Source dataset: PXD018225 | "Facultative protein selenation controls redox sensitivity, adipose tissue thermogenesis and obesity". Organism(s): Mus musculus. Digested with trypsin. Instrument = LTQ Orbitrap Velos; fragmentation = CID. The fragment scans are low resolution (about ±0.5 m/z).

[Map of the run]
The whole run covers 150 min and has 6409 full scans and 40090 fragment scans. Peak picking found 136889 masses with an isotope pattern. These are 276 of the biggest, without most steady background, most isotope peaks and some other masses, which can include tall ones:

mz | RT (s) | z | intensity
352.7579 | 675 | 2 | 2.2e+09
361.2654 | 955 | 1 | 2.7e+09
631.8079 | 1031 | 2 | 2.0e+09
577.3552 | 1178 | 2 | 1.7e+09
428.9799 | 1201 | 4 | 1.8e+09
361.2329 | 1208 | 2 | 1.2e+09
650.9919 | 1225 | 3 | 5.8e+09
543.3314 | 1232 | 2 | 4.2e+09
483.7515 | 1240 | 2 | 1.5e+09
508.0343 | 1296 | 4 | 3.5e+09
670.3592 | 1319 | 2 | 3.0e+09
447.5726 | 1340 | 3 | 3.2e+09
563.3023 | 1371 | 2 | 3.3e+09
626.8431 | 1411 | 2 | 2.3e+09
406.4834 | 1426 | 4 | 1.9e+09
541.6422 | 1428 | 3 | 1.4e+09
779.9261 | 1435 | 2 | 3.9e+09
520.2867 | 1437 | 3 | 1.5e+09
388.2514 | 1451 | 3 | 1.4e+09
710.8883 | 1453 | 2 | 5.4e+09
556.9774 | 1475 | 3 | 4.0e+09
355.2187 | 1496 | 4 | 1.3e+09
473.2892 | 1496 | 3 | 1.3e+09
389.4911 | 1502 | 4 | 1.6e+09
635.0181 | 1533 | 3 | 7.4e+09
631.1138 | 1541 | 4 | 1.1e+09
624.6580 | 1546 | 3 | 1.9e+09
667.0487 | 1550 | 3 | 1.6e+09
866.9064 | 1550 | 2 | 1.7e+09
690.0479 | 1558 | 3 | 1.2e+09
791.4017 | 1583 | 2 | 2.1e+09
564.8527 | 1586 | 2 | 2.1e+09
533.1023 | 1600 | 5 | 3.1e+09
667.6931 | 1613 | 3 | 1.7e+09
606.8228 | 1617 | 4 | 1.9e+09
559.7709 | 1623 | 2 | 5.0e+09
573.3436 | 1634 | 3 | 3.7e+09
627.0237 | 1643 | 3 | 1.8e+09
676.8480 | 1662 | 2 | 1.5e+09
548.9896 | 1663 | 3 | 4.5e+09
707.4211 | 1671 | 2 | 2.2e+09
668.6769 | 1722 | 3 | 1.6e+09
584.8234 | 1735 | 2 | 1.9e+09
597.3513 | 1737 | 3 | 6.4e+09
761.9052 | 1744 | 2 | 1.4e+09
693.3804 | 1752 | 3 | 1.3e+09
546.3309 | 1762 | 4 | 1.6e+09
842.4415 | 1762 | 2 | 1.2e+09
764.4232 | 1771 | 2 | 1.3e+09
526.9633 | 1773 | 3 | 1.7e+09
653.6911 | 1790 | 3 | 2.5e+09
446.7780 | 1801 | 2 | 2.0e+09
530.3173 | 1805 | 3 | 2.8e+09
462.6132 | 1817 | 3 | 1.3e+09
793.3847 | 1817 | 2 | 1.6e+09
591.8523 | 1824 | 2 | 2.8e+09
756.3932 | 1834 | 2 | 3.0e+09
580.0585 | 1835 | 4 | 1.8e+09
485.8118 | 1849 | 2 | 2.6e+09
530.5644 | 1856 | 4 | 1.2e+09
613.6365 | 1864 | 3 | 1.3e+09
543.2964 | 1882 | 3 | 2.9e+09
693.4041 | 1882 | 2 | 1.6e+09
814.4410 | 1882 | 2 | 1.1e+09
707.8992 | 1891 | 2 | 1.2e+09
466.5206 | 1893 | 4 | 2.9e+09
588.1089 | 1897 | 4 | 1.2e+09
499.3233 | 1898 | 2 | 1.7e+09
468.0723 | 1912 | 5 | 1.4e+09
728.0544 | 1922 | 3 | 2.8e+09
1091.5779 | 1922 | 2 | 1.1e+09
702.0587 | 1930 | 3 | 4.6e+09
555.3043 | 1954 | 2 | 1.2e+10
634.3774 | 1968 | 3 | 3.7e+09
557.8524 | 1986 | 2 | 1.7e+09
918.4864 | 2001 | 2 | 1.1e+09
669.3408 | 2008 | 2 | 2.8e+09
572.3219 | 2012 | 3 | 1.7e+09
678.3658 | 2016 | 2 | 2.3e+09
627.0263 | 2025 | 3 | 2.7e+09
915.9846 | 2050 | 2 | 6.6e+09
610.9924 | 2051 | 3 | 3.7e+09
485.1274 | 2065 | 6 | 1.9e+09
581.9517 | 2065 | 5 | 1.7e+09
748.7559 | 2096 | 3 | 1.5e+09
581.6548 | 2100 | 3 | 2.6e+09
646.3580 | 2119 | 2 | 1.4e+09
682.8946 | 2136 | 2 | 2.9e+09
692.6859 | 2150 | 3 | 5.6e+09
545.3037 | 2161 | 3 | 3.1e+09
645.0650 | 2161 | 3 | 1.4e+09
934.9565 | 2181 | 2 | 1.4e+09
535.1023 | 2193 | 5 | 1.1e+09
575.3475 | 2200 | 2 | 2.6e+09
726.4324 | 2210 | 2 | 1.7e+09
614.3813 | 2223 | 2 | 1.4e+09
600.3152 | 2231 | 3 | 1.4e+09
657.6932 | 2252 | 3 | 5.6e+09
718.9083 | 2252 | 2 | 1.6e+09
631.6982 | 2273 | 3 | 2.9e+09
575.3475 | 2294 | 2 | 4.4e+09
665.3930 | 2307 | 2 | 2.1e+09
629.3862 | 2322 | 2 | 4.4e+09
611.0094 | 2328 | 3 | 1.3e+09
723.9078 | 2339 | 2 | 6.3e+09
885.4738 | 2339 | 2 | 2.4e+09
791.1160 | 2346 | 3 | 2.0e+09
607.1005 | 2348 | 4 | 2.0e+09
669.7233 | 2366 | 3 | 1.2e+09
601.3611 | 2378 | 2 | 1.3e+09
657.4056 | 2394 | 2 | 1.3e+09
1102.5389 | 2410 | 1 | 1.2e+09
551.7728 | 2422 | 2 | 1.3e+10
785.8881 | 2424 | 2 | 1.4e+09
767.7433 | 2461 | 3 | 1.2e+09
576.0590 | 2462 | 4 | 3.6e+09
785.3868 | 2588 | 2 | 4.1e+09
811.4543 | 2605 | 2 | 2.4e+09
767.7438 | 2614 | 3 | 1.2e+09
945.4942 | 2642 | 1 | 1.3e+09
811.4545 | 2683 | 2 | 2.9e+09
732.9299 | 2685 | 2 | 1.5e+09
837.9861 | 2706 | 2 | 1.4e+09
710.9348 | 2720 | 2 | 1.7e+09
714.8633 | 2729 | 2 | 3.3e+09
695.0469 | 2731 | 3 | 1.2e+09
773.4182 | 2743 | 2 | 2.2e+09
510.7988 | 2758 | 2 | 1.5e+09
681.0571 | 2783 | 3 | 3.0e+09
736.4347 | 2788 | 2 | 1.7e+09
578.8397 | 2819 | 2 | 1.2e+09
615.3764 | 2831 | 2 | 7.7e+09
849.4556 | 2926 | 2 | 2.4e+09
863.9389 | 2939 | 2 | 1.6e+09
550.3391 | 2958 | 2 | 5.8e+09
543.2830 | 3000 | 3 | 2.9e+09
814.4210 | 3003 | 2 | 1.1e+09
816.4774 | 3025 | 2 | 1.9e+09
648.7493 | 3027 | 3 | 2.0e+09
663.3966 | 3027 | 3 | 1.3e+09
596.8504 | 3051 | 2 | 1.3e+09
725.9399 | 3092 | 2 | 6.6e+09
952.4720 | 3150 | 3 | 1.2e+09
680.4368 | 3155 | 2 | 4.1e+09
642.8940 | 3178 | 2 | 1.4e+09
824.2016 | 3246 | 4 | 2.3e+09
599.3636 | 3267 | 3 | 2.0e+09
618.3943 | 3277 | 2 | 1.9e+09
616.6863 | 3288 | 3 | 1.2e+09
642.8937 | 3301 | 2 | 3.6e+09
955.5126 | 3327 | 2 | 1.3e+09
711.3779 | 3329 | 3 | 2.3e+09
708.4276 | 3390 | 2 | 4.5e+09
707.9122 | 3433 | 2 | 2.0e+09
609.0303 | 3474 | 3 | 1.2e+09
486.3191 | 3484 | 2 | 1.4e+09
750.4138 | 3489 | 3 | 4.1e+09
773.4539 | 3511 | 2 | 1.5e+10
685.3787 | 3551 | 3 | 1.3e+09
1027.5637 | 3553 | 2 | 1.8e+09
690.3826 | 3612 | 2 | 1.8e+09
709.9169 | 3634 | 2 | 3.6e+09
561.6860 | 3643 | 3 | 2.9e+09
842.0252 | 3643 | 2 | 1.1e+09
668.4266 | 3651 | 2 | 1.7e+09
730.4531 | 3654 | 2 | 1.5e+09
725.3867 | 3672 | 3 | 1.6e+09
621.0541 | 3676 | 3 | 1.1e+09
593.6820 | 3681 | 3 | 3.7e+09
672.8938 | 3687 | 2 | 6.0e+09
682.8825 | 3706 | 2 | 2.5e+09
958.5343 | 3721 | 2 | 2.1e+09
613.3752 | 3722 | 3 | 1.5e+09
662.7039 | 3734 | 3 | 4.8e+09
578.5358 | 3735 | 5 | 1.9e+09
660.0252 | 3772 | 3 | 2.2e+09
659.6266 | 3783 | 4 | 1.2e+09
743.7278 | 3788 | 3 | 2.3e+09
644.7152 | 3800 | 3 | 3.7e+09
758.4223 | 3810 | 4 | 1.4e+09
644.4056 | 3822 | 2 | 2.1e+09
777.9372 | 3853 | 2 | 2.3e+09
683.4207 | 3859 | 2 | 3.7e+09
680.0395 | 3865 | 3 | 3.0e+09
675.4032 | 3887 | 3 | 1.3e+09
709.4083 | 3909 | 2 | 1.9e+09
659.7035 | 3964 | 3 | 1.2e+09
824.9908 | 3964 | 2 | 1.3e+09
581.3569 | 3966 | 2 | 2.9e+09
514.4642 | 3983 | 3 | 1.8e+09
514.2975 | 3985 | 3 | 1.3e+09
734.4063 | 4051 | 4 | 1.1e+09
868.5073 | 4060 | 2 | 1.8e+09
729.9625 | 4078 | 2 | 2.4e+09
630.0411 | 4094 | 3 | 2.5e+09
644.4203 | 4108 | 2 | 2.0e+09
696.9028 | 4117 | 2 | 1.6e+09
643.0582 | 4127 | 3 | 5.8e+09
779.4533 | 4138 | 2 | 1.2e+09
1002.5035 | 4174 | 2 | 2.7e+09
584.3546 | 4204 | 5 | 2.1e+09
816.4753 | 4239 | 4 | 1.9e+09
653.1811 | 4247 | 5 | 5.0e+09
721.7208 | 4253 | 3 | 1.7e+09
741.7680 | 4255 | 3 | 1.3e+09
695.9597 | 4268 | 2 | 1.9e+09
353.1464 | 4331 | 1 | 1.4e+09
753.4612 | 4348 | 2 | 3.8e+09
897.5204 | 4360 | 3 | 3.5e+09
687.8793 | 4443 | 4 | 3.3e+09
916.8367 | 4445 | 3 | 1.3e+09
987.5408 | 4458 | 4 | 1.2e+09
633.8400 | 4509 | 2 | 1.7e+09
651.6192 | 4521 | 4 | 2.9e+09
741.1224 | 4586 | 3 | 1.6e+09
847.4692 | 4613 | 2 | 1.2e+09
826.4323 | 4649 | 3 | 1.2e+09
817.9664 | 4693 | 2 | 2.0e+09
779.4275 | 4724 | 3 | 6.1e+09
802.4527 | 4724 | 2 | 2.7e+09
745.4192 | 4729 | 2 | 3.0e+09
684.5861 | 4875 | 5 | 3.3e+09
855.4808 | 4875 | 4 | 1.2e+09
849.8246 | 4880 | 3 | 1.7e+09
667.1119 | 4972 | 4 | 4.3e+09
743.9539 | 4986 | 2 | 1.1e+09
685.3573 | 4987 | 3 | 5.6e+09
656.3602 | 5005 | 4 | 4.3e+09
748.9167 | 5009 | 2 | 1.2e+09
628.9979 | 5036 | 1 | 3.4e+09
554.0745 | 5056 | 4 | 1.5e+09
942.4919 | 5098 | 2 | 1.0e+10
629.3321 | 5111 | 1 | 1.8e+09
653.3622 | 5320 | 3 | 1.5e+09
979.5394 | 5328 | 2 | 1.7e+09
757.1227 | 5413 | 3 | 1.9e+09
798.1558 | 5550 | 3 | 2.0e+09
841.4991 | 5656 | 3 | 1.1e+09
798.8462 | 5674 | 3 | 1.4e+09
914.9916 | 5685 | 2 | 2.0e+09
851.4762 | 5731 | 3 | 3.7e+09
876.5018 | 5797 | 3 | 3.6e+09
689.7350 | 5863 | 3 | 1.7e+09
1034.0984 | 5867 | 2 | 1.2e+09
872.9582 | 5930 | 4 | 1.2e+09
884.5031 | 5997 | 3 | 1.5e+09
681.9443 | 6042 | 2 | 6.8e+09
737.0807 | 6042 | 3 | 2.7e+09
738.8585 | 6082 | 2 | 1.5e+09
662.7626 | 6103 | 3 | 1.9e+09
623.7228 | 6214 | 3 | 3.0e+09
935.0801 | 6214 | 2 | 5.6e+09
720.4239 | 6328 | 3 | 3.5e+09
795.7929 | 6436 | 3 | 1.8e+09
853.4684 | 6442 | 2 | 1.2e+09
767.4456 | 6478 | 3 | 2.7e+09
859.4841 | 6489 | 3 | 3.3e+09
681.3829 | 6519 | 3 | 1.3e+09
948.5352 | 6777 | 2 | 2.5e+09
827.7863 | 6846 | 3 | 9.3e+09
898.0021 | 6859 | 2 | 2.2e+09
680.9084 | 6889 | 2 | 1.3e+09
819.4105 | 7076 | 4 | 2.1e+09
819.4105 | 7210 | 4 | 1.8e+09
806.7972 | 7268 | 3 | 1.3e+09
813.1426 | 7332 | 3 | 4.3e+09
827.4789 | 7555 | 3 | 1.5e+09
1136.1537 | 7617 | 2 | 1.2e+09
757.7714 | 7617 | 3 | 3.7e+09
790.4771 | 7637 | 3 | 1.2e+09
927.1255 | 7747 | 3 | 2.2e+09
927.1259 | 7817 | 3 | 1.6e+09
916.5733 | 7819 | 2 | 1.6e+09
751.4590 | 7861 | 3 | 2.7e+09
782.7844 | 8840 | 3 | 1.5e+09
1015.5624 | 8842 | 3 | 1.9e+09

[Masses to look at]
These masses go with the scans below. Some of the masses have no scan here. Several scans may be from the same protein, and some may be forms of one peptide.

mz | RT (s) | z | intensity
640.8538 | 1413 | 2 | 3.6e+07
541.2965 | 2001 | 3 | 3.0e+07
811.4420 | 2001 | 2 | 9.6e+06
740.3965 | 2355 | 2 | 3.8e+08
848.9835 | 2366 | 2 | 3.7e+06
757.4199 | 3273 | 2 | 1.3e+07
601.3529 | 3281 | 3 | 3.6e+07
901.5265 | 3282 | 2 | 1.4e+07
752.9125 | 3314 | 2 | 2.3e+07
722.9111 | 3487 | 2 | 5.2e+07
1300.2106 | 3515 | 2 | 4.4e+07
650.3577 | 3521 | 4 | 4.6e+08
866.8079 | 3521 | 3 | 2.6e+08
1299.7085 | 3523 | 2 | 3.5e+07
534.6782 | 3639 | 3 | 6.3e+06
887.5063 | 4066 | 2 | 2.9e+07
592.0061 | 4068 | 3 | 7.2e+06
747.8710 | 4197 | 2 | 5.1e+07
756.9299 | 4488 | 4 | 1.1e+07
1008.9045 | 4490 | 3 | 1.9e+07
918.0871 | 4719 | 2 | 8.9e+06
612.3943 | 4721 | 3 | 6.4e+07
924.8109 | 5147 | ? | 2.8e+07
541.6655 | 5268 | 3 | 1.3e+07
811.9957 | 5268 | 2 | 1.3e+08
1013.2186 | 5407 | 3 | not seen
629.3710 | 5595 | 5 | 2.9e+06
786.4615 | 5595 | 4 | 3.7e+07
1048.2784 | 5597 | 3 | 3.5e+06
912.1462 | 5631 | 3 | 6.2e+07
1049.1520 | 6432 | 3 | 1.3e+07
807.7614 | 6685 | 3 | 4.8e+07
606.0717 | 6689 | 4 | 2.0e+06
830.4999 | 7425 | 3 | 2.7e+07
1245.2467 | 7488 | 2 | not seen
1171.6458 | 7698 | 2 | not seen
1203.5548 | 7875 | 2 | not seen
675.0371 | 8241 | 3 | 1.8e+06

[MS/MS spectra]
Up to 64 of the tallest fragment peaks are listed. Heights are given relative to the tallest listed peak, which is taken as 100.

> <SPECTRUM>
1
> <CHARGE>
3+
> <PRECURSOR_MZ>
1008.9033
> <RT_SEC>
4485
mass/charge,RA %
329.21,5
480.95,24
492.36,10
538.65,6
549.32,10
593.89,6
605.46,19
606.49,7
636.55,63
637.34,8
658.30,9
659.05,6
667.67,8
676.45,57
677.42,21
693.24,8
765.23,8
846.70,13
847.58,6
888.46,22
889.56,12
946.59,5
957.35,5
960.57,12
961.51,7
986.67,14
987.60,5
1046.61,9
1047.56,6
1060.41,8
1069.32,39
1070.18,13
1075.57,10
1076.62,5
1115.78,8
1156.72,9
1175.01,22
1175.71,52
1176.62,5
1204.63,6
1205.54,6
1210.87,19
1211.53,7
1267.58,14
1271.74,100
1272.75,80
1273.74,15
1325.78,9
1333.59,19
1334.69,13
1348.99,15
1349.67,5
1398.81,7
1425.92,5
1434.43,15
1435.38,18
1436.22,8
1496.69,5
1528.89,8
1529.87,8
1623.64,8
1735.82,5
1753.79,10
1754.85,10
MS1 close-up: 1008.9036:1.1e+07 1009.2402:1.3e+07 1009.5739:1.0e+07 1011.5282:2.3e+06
Labelled peaks: y4 at 960.57, y4(2+) at 480.95, y5 at 1075.57, y7 at 1271.74, y7(2+) at 636.55, y8(2+) at 693.24, y10 at 1528.89, y10(2+) at 765.23, y11(2+) at 846.70, y13(2+) at 946.59, y16(2+) at 1069.32, y18(2+) at 1175.01, y19(2+) at 1210.87, y20(2+) at 1267.58, y21(2+) at 1348.99, b1 at 329.21, b2 at 492.36, b3 at 605.46, b4 at 676.45, b6 at 888.46, b8 at 1046.61, b10 at 1204.63, b11 at 1333.59, b12 at 1496.69, b15 at 1753.79, y6-18 at 1156.72, b15-18 at 1735.82, b4-18 or b11-18(2+) at 658.30, b3 M+1 at 606.49, b4 M+1 at 677.42, b6 M+1 at 889.56, y4 M+1 at 961.51, b8 M+1 at 1047.56, y5 M+1 at 1076.62, b10 M+1 at 1205.54, y7 M+1 at 1272.75, b11 M+1 at 1334.69, y10 M+1 at 1529.87, b15 M+1 at 1754.85
Sequences that fit:
#1 (tmt)-VYLAPDGTSAEYGSIPVDINK(tmt)K(tmt)	0.99
Protein: Plexin-B2 (Plxnb2, B2RXS4)

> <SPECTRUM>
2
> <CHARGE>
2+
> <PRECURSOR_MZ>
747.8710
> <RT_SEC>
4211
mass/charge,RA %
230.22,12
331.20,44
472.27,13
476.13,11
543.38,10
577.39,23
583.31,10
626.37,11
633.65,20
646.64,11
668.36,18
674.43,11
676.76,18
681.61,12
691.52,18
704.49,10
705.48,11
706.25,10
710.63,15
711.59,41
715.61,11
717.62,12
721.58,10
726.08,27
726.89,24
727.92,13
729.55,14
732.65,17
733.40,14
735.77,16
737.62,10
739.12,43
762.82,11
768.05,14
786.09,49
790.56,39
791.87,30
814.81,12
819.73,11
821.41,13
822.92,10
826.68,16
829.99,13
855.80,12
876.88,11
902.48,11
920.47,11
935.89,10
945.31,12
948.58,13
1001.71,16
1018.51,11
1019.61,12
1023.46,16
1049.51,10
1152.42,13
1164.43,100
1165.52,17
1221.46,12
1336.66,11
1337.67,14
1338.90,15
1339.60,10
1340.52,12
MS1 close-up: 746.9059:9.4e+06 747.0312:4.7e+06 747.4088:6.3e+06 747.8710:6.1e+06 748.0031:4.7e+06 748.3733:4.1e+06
Labelled peaks: y3 at 331.20, y6 at 821.41, y8 at 1023.46, y9 at 1152.42, b2 at 472.27, b3 at 543.38, b4 at 674.43, b5 at 902.48, b6 at 1049.51, b7 at 1164.43, b8 at 1221.46, parent-18(2+) at 739.12, b7 M+1 at 1165.52
Sequences that fit:
#1 (tmt)-LEAMC(nem)FDGVR	0.99
Protein: Eukaryotic translation initiation factor 1A (Eif1a, Q60872)

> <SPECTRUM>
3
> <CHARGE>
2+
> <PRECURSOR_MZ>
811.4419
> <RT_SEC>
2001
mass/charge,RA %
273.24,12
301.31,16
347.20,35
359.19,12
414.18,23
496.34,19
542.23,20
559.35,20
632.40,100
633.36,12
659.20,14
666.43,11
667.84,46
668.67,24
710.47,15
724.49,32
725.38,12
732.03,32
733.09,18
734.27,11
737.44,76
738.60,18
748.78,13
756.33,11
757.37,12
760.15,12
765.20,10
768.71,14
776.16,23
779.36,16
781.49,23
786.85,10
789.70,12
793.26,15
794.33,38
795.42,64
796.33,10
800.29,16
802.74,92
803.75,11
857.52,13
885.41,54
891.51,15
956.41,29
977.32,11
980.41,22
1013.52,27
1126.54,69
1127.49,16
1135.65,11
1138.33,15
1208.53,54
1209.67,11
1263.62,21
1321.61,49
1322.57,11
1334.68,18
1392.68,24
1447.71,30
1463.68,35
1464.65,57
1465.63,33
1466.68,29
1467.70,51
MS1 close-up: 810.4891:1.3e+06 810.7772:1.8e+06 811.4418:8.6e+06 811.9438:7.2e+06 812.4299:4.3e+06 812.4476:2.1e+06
Labelled peaks: y3 at 359.19, y4 at 496.34, y6 at 666.43, y7 at 737.44, y9 at 980.41, y10 at 1208.53, y11 at 1321.61, b1 at 301.31, b2 at 414.18, b4 at 756.33, b5 at 885.41, b6 at 956.41, b7 at 1013.52, b8 at 1126.54, b9 at 1263.62, b9(2+) at 632.40, b10 at 1334.68, b10(2+) at 667.84, b11 at 1447.71, b11(2+) at 724.49, a1 at 273.24, parent-18(2+) at 802.74, y7 M+1 at 738.60, b8 M+1 at 1127.49, y10 M+1 at 1209.67, y11 M+1 at 1322.57
Sequences that fit:
#1 (tmt)-ALC(nem)NEAGLHALR	0.99
Protein: ATPase family gene 2 protein homolog A (Afg2a, Q3UMC0)

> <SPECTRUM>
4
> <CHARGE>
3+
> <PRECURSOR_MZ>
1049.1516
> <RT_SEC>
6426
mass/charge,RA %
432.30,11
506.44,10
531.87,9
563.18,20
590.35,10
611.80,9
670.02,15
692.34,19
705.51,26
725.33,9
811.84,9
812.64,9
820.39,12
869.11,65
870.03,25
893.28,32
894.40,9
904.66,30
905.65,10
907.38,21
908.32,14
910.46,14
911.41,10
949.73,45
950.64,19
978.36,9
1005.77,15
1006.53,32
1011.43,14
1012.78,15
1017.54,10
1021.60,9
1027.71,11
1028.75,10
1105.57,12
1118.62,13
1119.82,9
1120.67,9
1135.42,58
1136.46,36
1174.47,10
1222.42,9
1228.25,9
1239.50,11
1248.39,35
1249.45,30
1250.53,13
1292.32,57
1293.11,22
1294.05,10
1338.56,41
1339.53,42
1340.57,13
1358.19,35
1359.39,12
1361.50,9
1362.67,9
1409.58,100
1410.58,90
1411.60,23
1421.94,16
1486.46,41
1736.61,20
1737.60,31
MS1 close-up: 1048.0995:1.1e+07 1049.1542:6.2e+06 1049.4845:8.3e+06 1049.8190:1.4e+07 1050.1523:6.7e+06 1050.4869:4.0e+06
Labelled peaks: y3 at 432.30, y4 at 563.18, y5 at 692.34, y7 at 907.38, y8 at 1135.42, y9 at 1248.39, y10 at 1361.50, y13 at 1736.61, y13(2+) at 869.11, y14(2+) at 904.66, y17(2+) at 1118.62, b4 at 725.33, b6 at 910.46, b7 at 1011.43, b8 at 1239.50, b9 at 1338.56, b10 at 1409.58, b14(2+) at 949.73, b19(2+) at 1292.32, b21(2+) at 1421.94, b22(2+) at 1486.46, b8-17 at 1222.42, y6 or y12(2+) at 820.39, b13(2+) or b6-17 at 893.28, y7 M+1 at 908.32, b6 M+1 at 911.41, y8 M+1 at 1136.46, y9 M+1 at 1249.45, b9 M+1 at 1339.53, y10 M+1 at 1362.67, b10 M+1 at 1410.58
Sequences that fit:
#1 (tmt)-YFNAGQTC(nem)VAPDYILC(nem)SQEMQER	0.99
Protein: Aldehyde dehydrogenase family 3 member B2 (Aldh3b2, E9Q3E1) (or a close relative)

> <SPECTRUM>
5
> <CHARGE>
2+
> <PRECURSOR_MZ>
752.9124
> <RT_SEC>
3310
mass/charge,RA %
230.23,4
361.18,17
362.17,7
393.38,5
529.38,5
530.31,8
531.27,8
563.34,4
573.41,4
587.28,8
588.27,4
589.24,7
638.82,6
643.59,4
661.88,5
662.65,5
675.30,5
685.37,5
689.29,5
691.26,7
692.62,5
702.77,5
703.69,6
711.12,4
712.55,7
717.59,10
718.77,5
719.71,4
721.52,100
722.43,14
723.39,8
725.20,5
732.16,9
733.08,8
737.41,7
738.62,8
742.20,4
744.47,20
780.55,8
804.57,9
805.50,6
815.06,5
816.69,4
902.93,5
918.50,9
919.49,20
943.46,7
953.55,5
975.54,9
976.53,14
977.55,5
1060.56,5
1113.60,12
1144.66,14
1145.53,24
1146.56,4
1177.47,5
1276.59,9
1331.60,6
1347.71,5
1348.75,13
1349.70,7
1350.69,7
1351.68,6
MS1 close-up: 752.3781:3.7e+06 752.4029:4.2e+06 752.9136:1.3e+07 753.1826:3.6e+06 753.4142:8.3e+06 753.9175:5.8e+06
Labelled peaks: y2 at 361.18, y4 at 587.28, b3 at 563.34, b4 at 691.26, b5 at 804.57, b6 at 918.50, b8 at 1144.66
Sequences that fit:
#1 (tmt)-YGLQLNPEWR	0.90
Protein: PIH1 domain-containing protein 1 (Pih1d1, Q9CQJ2)

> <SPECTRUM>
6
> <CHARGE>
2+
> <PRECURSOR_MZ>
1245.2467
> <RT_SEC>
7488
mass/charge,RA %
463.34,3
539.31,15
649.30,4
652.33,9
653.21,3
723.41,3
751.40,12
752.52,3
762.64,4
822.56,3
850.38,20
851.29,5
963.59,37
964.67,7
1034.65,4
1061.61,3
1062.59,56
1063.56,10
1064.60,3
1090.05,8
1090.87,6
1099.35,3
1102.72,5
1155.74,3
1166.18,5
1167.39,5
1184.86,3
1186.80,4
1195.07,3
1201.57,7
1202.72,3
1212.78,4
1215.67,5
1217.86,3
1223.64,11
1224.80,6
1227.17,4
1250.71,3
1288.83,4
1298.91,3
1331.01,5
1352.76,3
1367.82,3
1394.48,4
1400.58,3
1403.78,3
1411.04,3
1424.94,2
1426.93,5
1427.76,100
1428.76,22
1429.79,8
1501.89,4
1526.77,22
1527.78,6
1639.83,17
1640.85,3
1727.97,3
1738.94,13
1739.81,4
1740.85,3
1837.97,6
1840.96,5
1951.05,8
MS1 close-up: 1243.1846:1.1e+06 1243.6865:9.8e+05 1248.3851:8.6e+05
Labelled peaks: y2 at 463.34, y4 at 649.30, y9 at 1201.57, y11 at 1427.76, y12 at 1526.77, y13 at 1639.83, y14 at 1738.94, y15 at 1837.97, y16 at 1951.05, b3 at 539.31, b4 at 652.33, b5 at 751.40, b6 at 850.38, b7 at 963.59, b8 at 1062.59, b12 at 1501.89, b14 at 1727.97, b15 at 1840.96, a5 at 723.41, a8 at 1034.65, b4 M+1 at 653.21, b5 M+1 at 752.52, b6 M+1 at 851.29, b7 M+1 at 964.67, b8 M+1 at 1063.56, y9 M+1 at 1202.72, y11 M+1 at 1428.76, y12 M+1 at 1527.78, y13 M+1 at 1640.85, y14 M+1 at 1739.81
Sequences that fit:
#1 (tmt)-GHDIVVLVPEVNLLLGESK(tmt)	0.99
Protein: a variant or close relative of UDP-glucuronosyltransferase 1A6 (Ugt1a6, Q64435)

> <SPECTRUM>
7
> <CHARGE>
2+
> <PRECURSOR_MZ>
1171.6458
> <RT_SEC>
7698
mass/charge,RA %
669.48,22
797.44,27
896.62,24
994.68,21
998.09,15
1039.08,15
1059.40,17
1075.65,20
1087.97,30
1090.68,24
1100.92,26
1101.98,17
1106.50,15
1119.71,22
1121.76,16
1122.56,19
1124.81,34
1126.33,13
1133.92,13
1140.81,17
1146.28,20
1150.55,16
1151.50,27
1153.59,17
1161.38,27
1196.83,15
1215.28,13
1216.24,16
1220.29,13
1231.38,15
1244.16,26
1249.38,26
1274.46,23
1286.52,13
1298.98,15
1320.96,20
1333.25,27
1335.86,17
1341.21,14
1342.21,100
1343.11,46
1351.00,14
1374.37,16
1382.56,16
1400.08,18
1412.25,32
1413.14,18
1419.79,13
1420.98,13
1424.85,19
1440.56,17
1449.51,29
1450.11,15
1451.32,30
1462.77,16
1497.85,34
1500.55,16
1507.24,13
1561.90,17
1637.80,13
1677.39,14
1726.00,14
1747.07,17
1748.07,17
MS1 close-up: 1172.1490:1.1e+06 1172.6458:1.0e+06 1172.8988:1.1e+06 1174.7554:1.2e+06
Labelled peaks: no ion series assigned
Sequences that fit: none found

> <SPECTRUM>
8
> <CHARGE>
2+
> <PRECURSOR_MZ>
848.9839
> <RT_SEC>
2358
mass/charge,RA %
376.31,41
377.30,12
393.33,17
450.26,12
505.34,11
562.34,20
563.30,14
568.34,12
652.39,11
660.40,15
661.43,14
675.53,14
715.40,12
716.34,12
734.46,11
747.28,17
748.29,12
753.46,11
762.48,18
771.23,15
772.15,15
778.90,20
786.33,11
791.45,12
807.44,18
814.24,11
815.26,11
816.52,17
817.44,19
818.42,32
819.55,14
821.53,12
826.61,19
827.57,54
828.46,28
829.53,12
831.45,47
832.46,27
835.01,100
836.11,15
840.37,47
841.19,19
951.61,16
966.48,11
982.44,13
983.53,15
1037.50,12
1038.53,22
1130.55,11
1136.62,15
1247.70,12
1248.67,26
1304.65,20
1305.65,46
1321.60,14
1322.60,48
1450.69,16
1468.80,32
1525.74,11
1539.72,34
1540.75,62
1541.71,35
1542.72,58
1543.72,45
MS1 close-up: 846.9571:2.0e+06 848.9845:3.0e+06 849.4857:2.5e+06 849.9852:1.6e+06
Labelled peaks: y1 at 376.31, y2 at 505.34, y3 at 562.34, y4 at 675.53, y5 at 762.48, y8 at 1037.50, y10 at 1247.70, y11 at 1304.65, b1 at 393.33, b2 at 450.26, b4 at 660.40, b5 at 747.28, b11 at 1321.60, parent-18(2+) at 840.37, y1 M+1 at 377.30
Sequences that fit:
#1 (tmt)-YGPLSTSSLGEK(tmt)	0.99
Protein: Protein bicaudal C homolog 1 (Bicc1, Q99MQ1)

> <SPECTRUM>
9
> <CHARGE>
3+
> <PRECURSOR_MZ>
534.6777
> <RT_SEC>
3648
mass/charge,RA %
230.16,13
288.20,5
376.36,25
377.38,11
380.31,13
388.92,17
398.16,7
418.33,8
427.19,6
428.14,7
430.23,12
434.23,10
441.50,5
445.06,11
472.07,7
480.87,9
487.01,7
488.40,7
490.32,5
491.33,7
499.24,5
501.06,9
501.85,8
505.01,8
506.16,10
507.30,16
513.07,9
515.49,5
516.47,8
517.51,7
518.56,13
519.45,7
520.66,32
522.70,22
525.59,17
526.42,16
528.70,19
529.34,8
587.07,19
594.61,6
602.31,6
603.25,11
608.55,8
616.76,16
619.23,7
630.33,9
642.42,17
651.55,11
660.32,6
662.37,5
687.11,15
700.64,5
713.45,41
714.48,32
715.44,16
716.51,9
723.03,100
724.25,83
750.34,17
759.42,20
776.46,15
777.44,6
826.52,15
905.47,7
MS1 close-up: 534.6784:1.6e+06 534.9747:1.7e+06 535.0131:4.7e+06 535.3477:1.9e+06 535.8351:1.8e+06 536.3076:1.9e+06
Labelled peaks: y4 at 776.46, y4(2+) at 388.92, y6(2+) at 480.87, y8(2+) at 587.07, y9(2+) at 651.55, b2 at 430.23, b3 at 529.34, b4 at 642.42, b5 at 713.45, b6 at 826.52, y3-17 at 662.37, y4 M+1 at 777.44
Sequences that fit:
#1 (tmt)-AEVLALPFK(tmt)R	0.99
Protein: Integrator complex subunit 9 (Ints9, Q8K114)

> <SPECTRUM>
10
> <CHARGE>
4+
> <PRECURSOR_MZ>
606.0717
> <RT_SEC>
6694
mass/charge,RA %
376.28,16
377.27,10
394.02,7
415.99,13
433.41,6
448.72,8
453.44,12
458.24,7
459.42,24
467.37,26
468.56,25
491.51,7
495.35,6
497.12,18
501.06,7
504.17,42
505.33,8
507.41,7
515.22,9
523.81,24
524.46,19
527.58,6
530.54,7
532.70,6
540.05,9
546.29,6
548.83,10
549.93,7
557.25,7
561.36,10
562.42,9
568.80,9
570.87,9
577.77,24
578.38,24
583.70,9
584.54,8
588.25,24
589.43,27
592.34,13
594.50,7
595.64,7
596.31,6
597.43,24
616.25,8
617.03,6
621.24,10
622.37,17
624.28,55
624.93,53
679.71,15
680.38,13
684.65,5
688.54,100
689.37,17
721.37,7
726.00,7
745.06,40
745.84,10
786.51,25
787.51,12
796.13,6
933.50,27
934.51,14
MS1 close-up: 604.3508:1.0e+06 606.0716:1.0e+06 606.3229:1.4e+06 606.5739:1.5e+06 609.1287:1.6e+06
Labelled peaks: y5 at 561.36, y9(2+) at 530.54, y11(2+) at 624.28, y12(2+) at 688.54, y13(2+) at 745.06, b3 at 557.25, b5 at 786.51, b6 at 933.50, b5 M+1 at 787.51, b6 M+1 at 934.51
Sequences that fit:
#1 (tmt)-ITLNDFLQGMNDIRPSAMR	0.99
Protein: ATPase family gene 2 protein homolog A (Afg2a, Q3UMC0)

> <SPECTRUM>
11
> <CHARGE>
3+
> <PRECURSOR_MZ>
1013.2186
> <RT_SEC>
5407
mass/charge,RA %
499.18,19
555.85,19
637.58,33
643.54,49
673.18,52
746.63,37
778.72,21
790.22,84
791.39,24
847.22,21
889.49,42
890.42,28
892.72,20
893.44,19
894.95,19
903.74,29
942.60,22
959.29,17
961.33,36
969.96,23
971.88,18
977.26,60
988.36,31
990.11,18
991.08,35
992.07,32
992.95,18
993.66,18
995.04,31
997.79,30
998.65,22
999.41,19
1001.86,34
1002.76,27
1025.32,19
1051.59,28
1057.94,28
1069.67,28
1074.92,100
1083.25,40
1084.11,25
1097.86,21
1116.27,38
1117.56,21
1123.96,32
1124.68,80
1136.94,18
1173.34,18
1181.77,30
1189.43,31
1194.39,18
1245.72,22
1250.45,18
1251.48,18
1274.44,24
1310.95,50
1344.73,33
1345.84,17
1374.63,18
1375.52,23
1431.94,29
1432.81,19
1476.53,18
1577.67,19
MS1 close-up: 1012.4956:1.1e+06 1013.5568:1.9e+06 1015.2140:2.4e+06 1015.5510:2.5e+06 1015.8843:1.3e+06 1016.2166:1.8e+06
Labelled peaks: y6 at 790.22, y7 at 889.49, y8 at 988.36, y9 at 1116.27, y11(2+) at 673.18, b5(2+) at 499.18, b6(2+) at 555.85, b7(2+) at 637.58, b8 at 1344.73, b9(2+) at 746.63, b13(2+) at 961.33, b14(2+) at 1025.32, b15(2+) at 1074.92, b16(2+) at 1124.68, b17(2+) at 1181.77, b19(2+) at 1310.95, b12-18(2+) at 894.95, y14(2+) or b11(2+) at 847.22, b18(2+) or a7 at 1245.72, y6 M+1 at 791.39, y7 M+1 at 890.42, b8 M+1 at 1345.84
Sequences that fit:
#1 (tmt)-EK(tmt)PLALYAFSNNN(deam)QVVNQMLER	0.55
#2 (tmt)-EK(tmt)PLALYAFSNNNQ(deam)VVNQMLER	0.25
#3 (tmt)-EK(tmt)PLALYAFSN(deam)NNQVVNQMLER	0.10
#4 (tmt)-EK(tmt)PLALYAFSNN(deam)NQVVNQMLER	0.05
Protein: Aldehyde dehydrogenase family 3 member B2 (Aldh3b2, E9Q3E1)

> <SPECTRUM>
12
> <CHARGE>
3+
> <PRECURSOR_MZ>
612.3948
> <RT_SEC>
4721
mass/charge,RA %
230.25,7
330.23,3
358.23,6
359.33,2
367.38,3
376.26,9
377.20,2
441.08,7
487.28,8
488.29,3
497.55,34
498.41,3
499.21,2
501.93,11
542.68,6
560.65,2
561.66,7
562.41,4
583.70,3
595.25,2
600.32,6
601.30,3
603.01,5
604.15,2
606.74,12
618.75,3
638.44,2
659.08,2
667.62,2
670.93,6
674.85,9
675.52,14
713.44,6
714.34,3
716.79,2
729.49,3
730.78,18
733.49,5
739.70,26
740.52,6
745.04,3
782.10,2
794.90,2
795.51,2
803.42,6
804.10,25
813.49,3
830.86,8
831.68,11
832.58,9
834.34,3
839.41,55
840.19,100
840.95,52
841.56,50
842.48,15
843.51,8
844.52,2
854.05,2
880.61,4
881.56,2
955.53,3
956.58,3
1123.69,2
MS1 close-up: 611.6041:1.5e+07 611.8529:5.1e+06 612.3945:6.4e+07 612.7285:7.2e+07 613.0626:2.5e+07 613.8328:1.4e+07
Labelled peaks: y1 at 376.26, y2 at 733.49, y2(2+) at 367.38, y3 at 880.61, y4(2+) at 497.55, y7(2+) at 674.85, y8(2+) at 739.70, b2 at 487.28, b3 at 600.32, b4 at 713.44, b6 at 955.53, a1 at 330.23, b8(2+) or y8-18(2+) at 730.78, parent-18(3+) at 606.74, y1 M+1 at 377.20, b2 M+1 at 488.29, b3 M+1 at 601.30, b4 M+1 at 714.34, y3 M+1 at 881.56
Sequences that fit:
#1 (tmt)-QELLELFK(tmt)K(tmt)	0.99
Protein: Large subunit GTPase 1 homolog (Lsg1, Q3UM18)

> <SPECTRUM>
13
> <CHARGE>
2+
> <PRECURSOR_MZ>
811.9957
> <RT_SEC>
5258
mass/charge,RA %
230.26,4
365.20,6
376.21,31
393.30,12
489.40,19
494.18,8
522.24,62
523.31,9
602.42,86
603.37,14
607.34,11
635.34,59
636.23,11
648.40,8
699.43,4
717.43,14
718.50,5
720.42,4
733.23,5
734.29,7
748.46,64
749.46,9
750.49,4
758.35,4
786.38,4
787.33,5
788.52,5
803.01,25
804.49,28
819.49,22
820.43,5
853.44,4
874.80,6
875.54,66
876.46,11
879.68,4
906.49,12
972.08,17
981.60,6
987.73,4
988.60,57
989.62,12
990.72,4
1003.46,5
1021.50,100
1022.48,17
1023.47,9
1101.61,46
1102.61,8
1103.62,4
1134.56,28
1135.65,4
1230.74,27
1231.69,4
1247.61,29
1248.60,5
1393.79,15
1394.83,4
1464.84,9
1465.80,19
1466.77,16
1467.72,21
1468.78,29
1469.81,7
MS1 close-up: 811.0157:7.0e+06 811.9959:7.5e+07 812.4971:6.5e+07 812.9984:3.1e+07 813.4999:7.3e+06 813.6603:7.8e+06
Labelled peaks: y1 at 376.21, y2 at 489.40, y3 at 602.42, y4 at 717.43, y5 at 804.49, y6 at 875.54, y7 at 988.60, y8 at 1101.61, y9 at 1230.74, b1 at 393.30, b2 at 522.24, b3 at 635.34, b4 at 748.46, b5 at 819.49, b6 at 906.49, b7 at 1021.50, b8 at 1134.56, b9 at 1247.61, y4-18 at 699.43, y5-18 at 786.38, b7-18 at 1003.46, a1 at 365.20, a2 at 494.18, a3 at 607.34, a4 at 720.42, parent-18(2+) at 803.01, b2 M+1 at 523.31, y3 M+1 at 603.37, b3 M+1 at 636.23, y4 M+1 at 718.50, b4 M+1 at 749.46, b5 M+1 at 820.43, y6 M+1 at 876.46, y7 M+1 at 989.62, b7 M+1 at 1022.48, y8 M+1 at 1102.61, b8 M+1 at 1135.65, y9 M+1 at 1231.69, b9 M+1 at 1248.60
Sequences that fit:
#1 (tmt)-YEIIASDLLK(tmt)	0.99
Protein: UDP-glucuronosyltransferase 1A6 (Ugt1a6, Q64435)

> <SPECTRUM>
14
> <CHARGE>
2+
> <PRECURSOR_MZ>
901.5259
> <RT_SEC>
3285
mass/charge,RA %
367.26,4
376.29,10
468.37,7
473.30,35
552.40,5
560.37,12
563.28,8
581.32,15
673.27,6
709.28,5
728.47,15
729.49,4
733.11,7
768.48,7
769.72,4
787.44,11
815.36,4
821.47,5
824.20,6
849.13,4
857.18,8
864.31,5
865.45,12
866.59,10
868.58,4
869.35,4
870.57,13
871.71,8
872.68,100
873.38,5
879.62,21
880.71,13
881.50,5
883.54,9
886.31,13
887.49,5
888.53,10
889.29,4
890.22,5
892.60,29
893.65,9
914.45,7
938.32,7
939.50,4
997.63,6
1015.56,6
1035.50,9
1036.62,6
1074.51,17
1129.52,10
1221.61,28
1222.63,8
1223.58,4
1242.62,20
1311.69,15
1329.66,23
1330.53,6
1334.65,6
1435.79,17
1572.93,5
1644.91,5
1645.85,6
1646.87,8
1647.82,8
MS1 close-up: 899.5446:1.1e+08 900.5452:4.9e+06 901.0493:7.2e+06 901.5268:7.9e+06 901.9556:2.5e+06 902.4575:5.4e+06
Labelled peaks: y1 at 376.29, y2 at 473.30, y3 at 560.37, y4 at 673.27, y5 at 787.44, y6 at 888.53, y7 at 1074.51, y8 at 1221.61, y9 at 1334.65, y10 at 1435.79, b1 at 367.26, b2 at 468.37, b3 at 581.32, b4 at 728.47, b5 at 914.45, b6 at 1015.56, b7 at 1129.52, b8 at 1242.62, b9 at 1329.66, y6-18 at 870.57, b3-18 at 563.28, b6-18 at 997.63, b9-18 at 1311.69, parent-18(2+) at 892.60, b4 M+1 at 729.49, y6-18 M+1 at 871.71, y8 M+1 at 1222.63, b9 M+1 at 1330.53
Sequences that fit:
#1 (tmt)-HTIFWTNLSPK(tmt)	0.99
Protein: Superoxide dismutase [Mn], mitochondrial (Sod2, P09671)

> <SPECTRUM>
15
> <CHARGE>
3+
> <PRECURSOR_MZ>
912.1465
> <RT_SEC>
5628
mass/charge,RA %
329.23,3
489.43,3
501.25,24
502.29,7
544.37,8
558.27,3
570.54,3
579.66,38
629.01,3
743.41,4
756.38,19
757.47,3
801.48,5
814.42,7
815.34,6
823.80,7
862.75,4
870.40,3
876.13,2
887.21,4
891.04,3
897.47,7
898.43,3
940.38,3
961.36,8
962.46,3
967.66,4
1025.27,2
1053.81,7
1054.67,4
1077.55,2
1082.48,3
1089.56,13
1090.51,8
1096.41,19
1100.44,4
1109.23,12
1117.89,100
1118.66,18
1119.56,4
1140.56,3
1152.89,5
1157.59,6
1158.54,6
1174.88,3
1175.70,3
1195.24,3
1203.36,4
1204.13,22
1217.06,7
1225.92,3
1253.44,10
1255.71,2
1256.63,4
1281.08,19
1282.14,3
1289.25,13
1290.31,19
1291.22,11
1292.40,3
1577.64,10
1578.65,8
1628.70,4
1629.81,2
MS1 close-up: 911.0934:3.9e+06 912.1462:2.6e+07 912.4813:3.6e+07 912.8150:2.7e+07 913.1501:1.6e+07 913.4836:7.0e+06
Labelled peaks: y4 at 544.37, y6 at 801.48, y9 at 1157.59, y9(2+) at 579.66, y20(2+) at 1117.89, b1 at 329.23, b3 at 501.25, b4 at 558.27, b7 at 743.41, b8 at 814.42, b10 at 1089.56, b14 at 1577.64, b17(2+) at 967.66, b19(2+) at 1096.41, b22(2+) at 1281.08, y9-17 at 1140.56, y10-17 at 1255.71, b3 M+1 at 502.29, b10 M+1 at 1090.51, b14 M+1 at 1578.65
Sequences that fit:
#1 (tmt)-VGDGAGGAFQPYLDSLRQELQQR	0.99
Protein: Signal recognition particle receptor subunit beta (Srprb, P47758)

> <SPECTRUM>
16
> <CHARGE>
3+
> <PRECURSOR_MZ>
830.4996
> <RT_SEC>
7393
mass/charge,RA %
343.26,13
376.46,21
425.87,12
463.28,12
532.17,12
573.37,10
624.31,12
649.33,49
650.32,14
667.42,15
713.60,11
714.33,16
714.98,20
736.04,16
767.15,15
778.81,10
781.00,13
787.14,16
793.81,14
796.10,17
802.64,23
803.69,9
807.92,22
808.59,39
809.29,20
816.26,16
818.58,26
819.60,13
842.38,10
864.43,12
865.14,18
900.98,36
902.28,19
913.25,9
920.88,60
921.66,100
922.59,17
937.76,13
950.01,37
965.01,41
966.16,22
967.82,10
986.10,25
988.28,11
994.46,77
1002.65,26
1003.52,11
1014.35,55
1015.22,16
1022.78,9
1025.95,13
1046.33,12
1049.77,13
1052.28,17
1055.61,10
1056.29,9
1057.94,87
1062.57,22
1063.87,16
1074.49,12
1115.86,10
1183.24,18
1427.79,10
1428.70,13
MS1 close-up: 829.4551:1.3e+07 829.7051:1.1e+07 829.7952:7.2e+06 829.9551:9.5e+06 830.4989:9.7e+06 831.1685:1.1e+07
The same neutral mass as scan 6, at another charge, but 2 min earlier. Recurring here: scan 6's b8, y2, y4 and y11.
Labelled peaks: y2 at 463.28, y4 at 649.33, y11 at 1427.79, y11(2+) at 714.33, b6(2+) at 425.87, b8 at 1062.57, b13(2+) at 807.92, b14(2+) at 864.43, b15(2+) at 920.88, b16(2+) at 950.01, b17(2+) at 1014.35, b18(2+) at 1057.94, a4 at 624.31, b5(2+) or y1 at 376.46, y4 M+1 at 650.32
Sequences that fit:
#1 (tmt)-GHDIVVLVPEVNLLLGESK(tmt)	0.99
Protein: a variant or close relative of UDP-glucuronosyltransferase 1A6 (Ugt1a6, Q64435)

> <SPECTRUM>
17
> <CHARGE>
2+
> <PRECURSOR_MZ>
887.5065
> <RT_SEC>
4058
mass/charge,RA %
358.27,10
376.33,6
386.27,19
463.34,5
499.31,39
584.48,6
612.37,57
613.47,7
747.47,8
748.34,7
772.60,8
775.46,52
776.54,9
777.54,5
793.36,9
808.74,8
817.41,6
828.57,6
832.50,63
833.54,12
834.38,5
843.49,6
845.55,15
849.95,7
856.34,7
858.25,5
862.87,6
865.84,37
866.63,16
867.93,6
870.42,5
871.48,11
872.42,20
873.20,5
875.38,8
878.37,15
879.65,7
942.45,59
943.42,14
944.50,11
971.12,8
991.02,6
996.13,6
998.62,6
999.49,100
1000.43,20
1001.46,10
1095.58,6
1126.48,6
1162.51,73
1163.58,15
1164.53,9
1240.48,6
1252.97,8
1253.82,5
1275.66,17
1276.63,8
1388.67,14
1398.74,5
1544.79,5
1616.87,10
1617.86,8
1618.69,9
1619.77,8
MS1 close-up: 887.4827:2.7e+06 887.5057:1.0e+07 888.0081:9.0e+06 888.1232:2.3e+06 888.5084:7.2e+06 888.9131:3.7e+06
Labelled peaks: y1 at 376.33, y2 at 463.34, y4 at 748.34, y5 at 845.55, y6 at 942.45, y7 at 999.49, y8 at 1162.51, y9 at 1275.66, y10 at 1388.67, b2 at 386.27, b3 at 499.31, b4 at 612.37, b5 at 775.46, b6 at 832.50, b11 at 1398.74, a4 at 584.48, a5 at 747.47, a8 at 998.62, a2 or y1-18 at 358.27, parent-18(2+) at 878.37, b4 M+1 at 613.47, b5 M+1 at 776.54, b6 M+1 at 833.54, y6 M+1 at 943.42, y7 M+1 at 1000.43, y8 M+1 at 1163.58, y9 M+1 at 1276.63
Sequences that fit:
#1 (tmt)-GVLLYGPPGC(nem)SK(tmt)	0.99
Protein: ATPase family gene 2 protein homolog A (Afg2a, Q3UMC0)

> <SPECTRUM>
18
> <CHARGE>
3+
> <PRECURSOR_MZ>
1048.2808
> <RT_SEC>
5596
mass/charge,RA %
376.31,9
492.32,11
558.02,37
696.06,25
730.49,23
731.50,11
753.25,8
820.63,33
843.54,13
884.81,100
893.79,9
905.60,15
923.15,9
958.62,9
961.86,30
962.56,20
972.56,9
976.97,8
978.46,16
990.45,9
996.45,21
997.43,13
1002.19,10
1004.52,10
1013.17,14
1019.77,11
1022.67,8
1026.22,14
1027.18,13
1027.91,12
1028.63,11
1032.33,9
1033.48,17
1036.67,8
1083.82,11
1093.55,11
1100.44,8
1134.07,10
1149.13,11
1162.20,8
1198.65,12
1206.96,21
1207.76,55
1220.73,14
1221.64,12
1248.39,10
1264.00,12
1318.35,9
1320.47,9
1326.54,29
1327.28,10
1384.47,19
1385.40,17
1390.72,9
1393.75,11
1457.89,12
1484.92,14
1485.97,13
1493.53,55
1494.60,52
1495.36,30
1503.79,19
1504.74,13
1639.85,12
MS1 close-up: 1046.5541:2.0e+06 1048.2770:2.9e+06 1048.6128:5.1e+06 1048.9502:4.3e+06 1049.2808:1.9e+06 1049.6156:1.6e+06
Labelled peaks: y1 at 376.31, y4 at 730.49, y6 at 958.62, y7(2+) at 558.02, y12 at 1639.85, y12(2+) at 820.63, y14(2+) at 905.60, y15(2+) at 962.56, y19(2+) at 1326.54, b2 at 492.32, b4 at 978.46, b6 at 1220.73, b8 at 1390.72, b8(2+) at 696.06, b9 at 1503.79, b12(2+) at 893.79, b15(2+) at 1093.55, b18(2+) at 1264.00, b19(2+) at 1320.47, b20(2+) at 1384.47, y19(3+) or b12-18(2+) at 884.81, y20(3+) or b20(3+) at 923.15, y4 M+1 at 731.50, b6 M+1 at 1221.64, b9 M+1 at 1504.74
Sequences that fit:
#1 (tmt)-FDK(tmt)EIEIGIPNAQDRLDILQK(tmt)	0.99
Protein: ATPase family gene 2 protein homolog A (Afg2a, Q3UMC0)

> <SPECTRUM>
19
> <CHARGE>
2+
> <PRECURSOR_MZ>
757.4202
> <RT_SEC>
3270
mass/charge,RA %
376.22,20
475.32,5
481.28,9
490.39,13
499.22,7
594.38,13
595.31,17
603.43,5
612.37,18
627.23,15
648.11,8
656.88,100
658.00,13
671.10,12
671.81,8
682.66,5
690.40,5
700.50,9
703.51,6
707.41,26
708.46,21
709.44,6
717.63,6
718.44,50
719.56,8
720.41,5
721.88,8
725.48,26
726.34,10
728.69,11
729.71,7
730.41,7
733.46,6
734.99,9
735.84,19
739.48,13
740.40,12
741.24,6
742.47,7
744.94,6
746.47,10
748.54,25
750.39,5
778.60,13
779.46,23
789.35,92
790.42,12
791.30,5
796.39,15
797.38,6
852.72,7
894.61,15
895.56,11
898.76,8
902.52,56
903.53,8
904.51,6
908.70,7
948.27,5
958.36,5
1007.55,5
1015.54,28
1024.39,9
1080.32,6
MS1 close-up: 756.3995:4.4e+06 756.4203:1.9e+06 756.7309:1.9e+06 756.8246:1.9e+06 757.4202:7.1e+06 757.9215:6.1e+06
Labelled peaks: y1 at 376.22, y2 at 490.39, y3 at 718.44, y4 at 789.35, y5 at 902.52, y6 at 1015.54, y9(2+) at 656.88, b5 at 499.22, b6 at 612.37, b7 at 725.48, b8 at 796.39, b9 at 1024.39, b5-18 at 481.28, b6-18 at 594.38, b6-17 at 595.31, b7-18 at 707.41, b8-18 at 778.60, b8-17 at 779.46, b9-17 at 1007.55, y10(2+) or y3-18 at 700.50, parent-18(2+) at 748.54, y3 M+1 at 719.56, b7 M+1 at 726.34, y4 M+1 at 790.42, b8 M+1 at 797.38, y5 M+1 at 903.53
Sequences that fit:
#1 NSPSLLIAC(nem)NK(tmt)	0.99
Protein: Signal recognition particle receptor subunit beta (Srprb, P47758)

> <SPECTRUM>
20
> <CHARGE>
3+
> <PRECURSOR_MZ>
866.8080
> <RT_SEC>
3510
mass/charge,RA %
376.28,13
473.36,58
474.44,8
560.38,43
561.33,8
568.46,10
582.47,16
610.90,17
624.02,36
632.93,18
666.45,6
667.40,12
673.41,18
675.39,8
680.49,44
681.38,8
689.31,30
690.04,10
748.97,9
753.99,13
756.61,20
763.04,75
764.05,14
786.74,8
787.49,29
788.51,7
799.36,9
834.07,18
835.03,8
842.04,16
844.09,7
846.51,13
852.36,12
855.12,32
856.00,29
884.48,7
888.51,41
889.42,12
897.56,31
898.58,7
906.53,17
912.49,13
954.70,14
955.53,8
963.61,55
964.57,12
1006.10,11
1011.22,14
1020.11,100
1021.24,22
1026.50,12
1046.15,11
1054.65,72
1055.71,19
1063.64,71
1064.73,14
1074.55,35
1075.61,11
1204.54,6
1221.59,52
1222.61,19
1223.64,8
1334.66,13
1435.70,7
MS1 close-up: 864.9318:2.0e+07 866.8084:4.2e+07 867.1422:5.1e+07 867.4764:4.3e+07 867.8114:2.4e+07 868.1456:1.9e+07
Relative to scan 14, this peptide measures about 796.36 Da heavier. Recurring here: that scan's y3, y4, y5, y6, y7, y8, y9 and y10.
Labelled peaks: y1 at 376.28, y2 at 473.36, y3 at 560.38, y4 at 673.41, y5 at 787.49, y6 at 888.51, y7 at 1074.55, y8 at 1221.59, y9 at 1334.66, y10 at 1435.70, y11(2+) at 786.74, y12(2+) at 844.09, y17(2+) at 1054.65, b6 at 799.36, b7 at 912.49, b8 at 1026.50, b9(2+) at 582.47, b10(2+) at 632.93, b11(2+) at 689.31, b12(2+) at 763.04, b14(2+) at 906.53, b15(2+) at 963.61, b16(2+) at 1020.11, b17(2+) at 1063.64, y8-17 at 1204.54, b10-18(2+) at 624.02, b12-18(2+) at 753.99, b14-18(2+) at 897.56, b15-18(2+) at 954.70, b16-18(2+) at 1011.22, a7 at 884.48, b16(3+) or b11-18(2+) at 680.49, y2 M+1 at 474.44, y3 M+1 at 561.33, y5 M+1 at 788.51, y6 M+1 at 889.42, y7 M+1 at 1075.61, y8 M+1 at 1222.61
Sequences that fit:
#1 (tmt)-FNGGGHINHTIFWTNLSPK(tmt)	0.99
Protein: Superoxide dismutase [Mn], mitochondrial (Sod2, P09671)

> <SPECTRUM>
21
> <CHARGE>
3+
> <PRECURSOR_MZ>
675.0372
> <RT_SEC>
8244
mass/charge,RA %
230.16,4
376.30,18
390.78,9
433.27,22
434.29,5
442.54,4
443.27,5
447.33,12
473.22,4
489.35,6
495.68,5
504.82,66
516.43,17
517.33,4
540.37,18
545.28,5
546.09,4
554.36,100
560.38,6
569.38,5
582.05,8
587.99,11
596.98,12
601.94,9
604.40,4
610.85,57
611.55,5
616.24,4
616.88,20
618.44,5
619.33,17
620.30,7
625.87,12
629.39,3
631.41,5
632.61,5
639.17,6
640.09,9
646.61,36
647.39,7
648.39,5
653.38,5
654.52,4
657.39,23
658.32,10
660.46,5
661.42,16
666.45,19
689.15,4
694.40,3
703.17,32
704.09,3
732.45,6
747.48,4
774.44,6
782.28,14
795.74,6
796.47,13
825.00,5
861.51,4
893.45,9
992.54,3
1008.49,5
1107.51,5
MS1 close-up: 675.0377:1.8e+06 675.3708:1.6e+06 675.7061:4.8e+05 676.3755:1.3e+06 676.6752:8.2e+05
Labelled peaks: y1 at 376.30, y2 at 433.27, y3 at 619.33, y4 at 732.45, y5 at 861.51, y6 at 992.54, b5 at 747.48, b7(2+) at 516.43, b8(2+) at 582.05, b9(2+) at 646.61, b10(2+) at 703.17, y3 M+1 at 620.30
Sequences that fit:
#1 (tmt)-FGDVVHFMELWGK(tmt)	0.99
Protein: Integrator complex subunit 9 (Ints9, Q8K114)

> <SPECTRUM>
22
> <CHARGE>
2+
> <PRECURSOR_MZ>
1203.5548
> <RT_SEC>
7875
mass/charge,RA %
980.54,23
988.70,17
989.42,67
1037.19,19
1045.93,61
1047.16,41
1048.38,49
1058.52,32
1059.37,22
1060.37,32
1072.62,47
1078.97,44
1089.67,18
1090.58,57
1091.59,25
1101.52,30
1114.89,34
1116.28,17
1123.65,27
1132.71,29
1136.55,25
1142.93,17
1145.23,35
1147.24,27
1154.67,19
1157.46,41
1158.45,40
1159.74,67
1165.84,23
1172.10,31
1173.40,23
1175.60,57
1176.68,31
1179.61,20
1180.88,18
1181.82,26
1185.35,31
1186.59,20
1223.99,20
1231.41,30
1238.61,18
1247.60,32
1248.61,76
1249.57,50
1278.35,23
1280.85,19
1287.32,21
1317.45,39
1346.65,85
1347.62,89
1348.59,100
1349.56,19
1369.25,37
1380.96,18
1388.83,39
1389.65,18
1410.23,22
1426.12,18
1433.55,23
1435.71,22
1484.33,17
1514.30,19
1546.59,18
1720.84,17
Labelled peaks: no ion series assigned
Sequences that fit: unknown

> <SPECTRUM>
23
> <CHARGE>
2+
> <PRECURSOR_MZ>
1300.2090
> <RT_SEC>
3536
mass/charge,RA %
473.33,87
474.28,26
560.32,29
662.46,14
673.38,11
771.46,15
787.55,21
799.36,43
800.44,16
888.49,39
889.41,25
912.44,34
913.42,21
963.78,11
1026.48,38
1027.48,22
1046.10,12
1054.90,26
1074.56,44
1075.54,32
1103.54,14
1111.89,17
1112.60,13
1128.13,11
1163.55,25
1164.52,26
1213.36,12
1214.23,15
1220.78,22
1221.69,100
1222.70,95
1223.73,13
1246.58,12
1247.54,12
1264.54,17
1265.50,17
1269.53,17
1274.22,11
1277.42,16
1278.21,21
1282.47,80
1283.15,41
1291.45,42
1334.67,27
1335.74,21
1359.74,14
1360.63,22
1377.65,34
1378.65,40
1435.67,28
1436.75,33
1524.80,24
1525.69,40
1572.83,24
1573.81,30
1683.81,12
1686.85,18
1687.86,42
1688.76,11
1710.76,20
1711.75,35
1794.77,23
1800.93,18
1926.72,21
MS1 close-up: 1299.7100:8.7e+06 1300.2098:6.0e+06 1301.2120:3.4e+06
Labelled peaks: y2 at 473.33, y3 at 560.32, y4 at 673.38, y5 at 787.55, y6 at 888.49, y7 at 1074.56, y8 at 1221.69, y9 at 1334.67, y10 at 1435.67, y11 at 1572.83, y12 at 1686.85, b6 at 799.36, b7 at 912.44, b8 at 1026.48, b9 at 1163.55, b10 at 1264.54, b11 at 1377.65, b12 at 1524.80, b13 at 1710.76, b10-18 at 1246.58, b11-18 at 1359.74, b11-17 at 1360.63, b14-17 at 1794.77, a6 at 771.46, y18(2+) or b18(2+) at 1111.89, b6 M+1 at 800.44, y6 M+1 at 889.41, b7 M+1 at 913.42, b8 M+1 at 1027.48, y7 M+1 at 1075.54, y8 M+1 at 1222.70, y9 M+1 at 1335.74
Sequences that fit:
#1 (tmt)-FNGGGHINHTIFWTNLSPK(tmt) with an M+1 precursor	0.60
#2 (tmt)-FNGGGHINHTIFWTN(deam)LSPK(tmt)	0.35
Protein: Superoxide dismutase [Mn], mitochondrial (Sod2, P09671)

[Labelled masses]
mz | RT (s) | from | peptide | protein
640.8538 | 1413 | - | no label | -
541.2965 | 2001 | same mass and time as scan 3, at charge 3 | (tmt)-ALC(nem)NEAGLHALR | Afg2a
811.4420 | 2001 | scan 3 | (tmt)-ALC(nem)NEAGLHALR | Afg2a
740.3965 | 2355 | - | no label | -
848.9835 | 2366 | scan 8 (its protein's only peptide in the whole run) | (tmt)-YGPLSTSSLGEK(tmt) | Bicc1 (rests on one peptide)
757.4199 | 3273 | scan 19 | NSPSLLIAC(nem)NK(tmt) | Srprb
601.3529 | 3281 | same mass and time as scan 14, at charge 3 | (tmt)-HTIFWTNLSPK(tmt) | Sod2
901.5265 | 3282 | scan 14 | (tmt)-HTIFWTNLSPK(tmt) | Sod2
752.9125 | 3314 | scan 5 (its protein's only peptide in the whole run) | (tmt)-YGLQLNPEWR | Pih1d1 (rests on one peptide)
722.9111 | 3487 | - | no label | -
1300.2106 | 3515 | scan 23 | (tmt)-FNGGGHINHTIFWTNLSPK(tmt) with an M+1 precursor (uncertain) | Sod2
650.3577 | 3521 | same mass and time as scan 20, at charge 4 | (tmt)-FNGGGHINHTIFWTNLSPK(tmt) | Sod2
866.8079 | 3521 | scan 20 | (tmt)-FNGGGHINHTIFWTNLSPK(tmt) | Sod2
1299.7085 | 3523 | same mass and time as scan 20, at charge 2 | (tmt)-FNGGGHINHTIFWTNLSPK(tmt) | Sod2
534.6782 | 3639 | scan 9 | (tmt)-AEVLALPFK(tmt)R | Ints9
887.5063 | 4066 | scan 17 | (tmt)-GVLLYGPPGC(nem)SK(tmt) | Afg2a
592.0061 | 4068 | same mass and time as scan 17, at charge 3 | (tmt)-GVLLYGPPGC(nem)SK(tmt) | Afg2a
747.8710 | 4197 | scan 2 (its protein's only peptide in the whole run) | (tmt)-LEAMC(nem)FDGVR | Eif1a (rests on one peptide)
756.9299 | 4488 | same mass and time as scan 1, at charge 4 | (tmt)-VYLAPDGTSAEYGSIPVDINK(tmt)K(tmt) | Plxnb2
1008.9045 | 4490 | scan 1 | (tmt)-VYLAPDGTSAEYGSIPVDINK(tmt)K(tmt) | Plxnb2
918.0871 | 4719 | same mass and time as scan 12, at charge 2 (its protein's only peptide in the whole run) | (tmt)-QELLELFK(tmt)K(tmt) | Lsg1 (rests on one peptide)
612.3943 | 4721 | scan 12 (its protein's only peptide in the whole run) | (tmt)-QELLELFK(tmt)K(tmt) | Lsg1 (rests on one peptide)
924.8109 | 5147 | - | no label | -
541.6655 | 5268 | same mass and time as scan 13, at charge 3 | (tmt)-YEIIASDLLK(tmt) | Ugt1a6
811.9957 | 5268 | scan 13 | (tmt)-YEIIASDLLK(tmt) | Ugt1a6
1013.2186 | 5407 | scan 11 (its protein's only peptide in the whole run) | (tmt)-EK(tmt)PLALYAFSNNN(deam)QVVNQMLER (site uncertain) | Aldh3b2 (rests on one peptide)
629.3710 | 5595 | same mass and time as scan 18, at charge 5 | (tmt)-FDK(tmt)EIEIGIPNAQDRLDILQK(tmt) | Afg2a
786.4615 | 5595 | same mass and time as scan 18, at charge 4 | (tmt)-FDK(tmt)EIEIGIPNAQDRLDILQK(tmt) | Afg2a
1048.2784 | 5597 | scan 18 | (tmt)-FDK(tmt)EIEIGIPNAQDRLDILQK(tmt) | Afg2a
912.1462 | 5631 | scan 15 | (tmt)-VGDGAGGAFQPYLDSLRQELQQR | Srprb
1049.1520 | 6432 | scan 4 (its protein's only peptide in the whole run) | (tmt)-YFNAGQTC(nem)VAPDYILC(nem)SQEMQER | Aldh3b2 (or a close relative) (rests on one peptide)
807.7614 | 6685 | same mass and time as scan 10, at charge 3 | (tmt)-ITLNDFLQGMNDIRPSAMR | Afg2a
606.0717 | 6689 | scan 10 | (tmt)-ITLNDFLQGMNDIRPSAMR | Afg2a
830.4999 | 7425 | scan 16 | (tmt)-GHDIVVLVPEVNLLLGESK(tmt) | a variant or close relative of Ugt1a6
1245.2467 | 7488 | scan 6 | (tmt)-GHDIVVLVPEVNLLLGESK(tmt) | a variant or close relative of Ugt1a6
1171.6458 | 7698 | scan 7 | no label | -
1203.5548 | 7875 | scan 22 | no label | -
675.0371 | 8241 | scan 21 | (tmt)-FGDVVHFMELWGK(tmt) | Ints9

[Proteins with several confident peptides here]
- Scans 3, 10, 17 and 18: 4 peptides of ATPase family gene 2 protein homolog A (Afg2a, Q3UMC0). These scans cover residues 515-535, 566-577, 597-615 and 663-674 of its 893 residues.
- Scans 4 and 11: 2 peptides of Aldehyde dehydrogenase family 3 member B2 (Aldh3b2, E9Q3E1). These scans cover residues 250-272 and 372-393 of its 479 residues. 1 of the peptides could also come from a close relative.
- Scans 6, 13 and 16: 2 peptides of UDP-glucuronosyltransferase 1A6 (Ugt1a6, Q64435) or of its close relatives.
- Scans 9 and 21: 2 peptides of Integrator complex subunit 9 (Ints9, Q8K114). These scans cover residues 402-414 and 502-511 of its 658 residues.
- Scans 14, 20 and 23: 2 peptides of Superoxide dismutase [Mn], mitochondrial (Sod2, P09671). These scans cover residues 90-108 of its 222 residues.
- Scans 15 and 19: 2 peptides of Signal recognition particle receptor subunit beta (Srprb, P47758). These scans cover residues 9-31 and 169-179 of its 269 residues.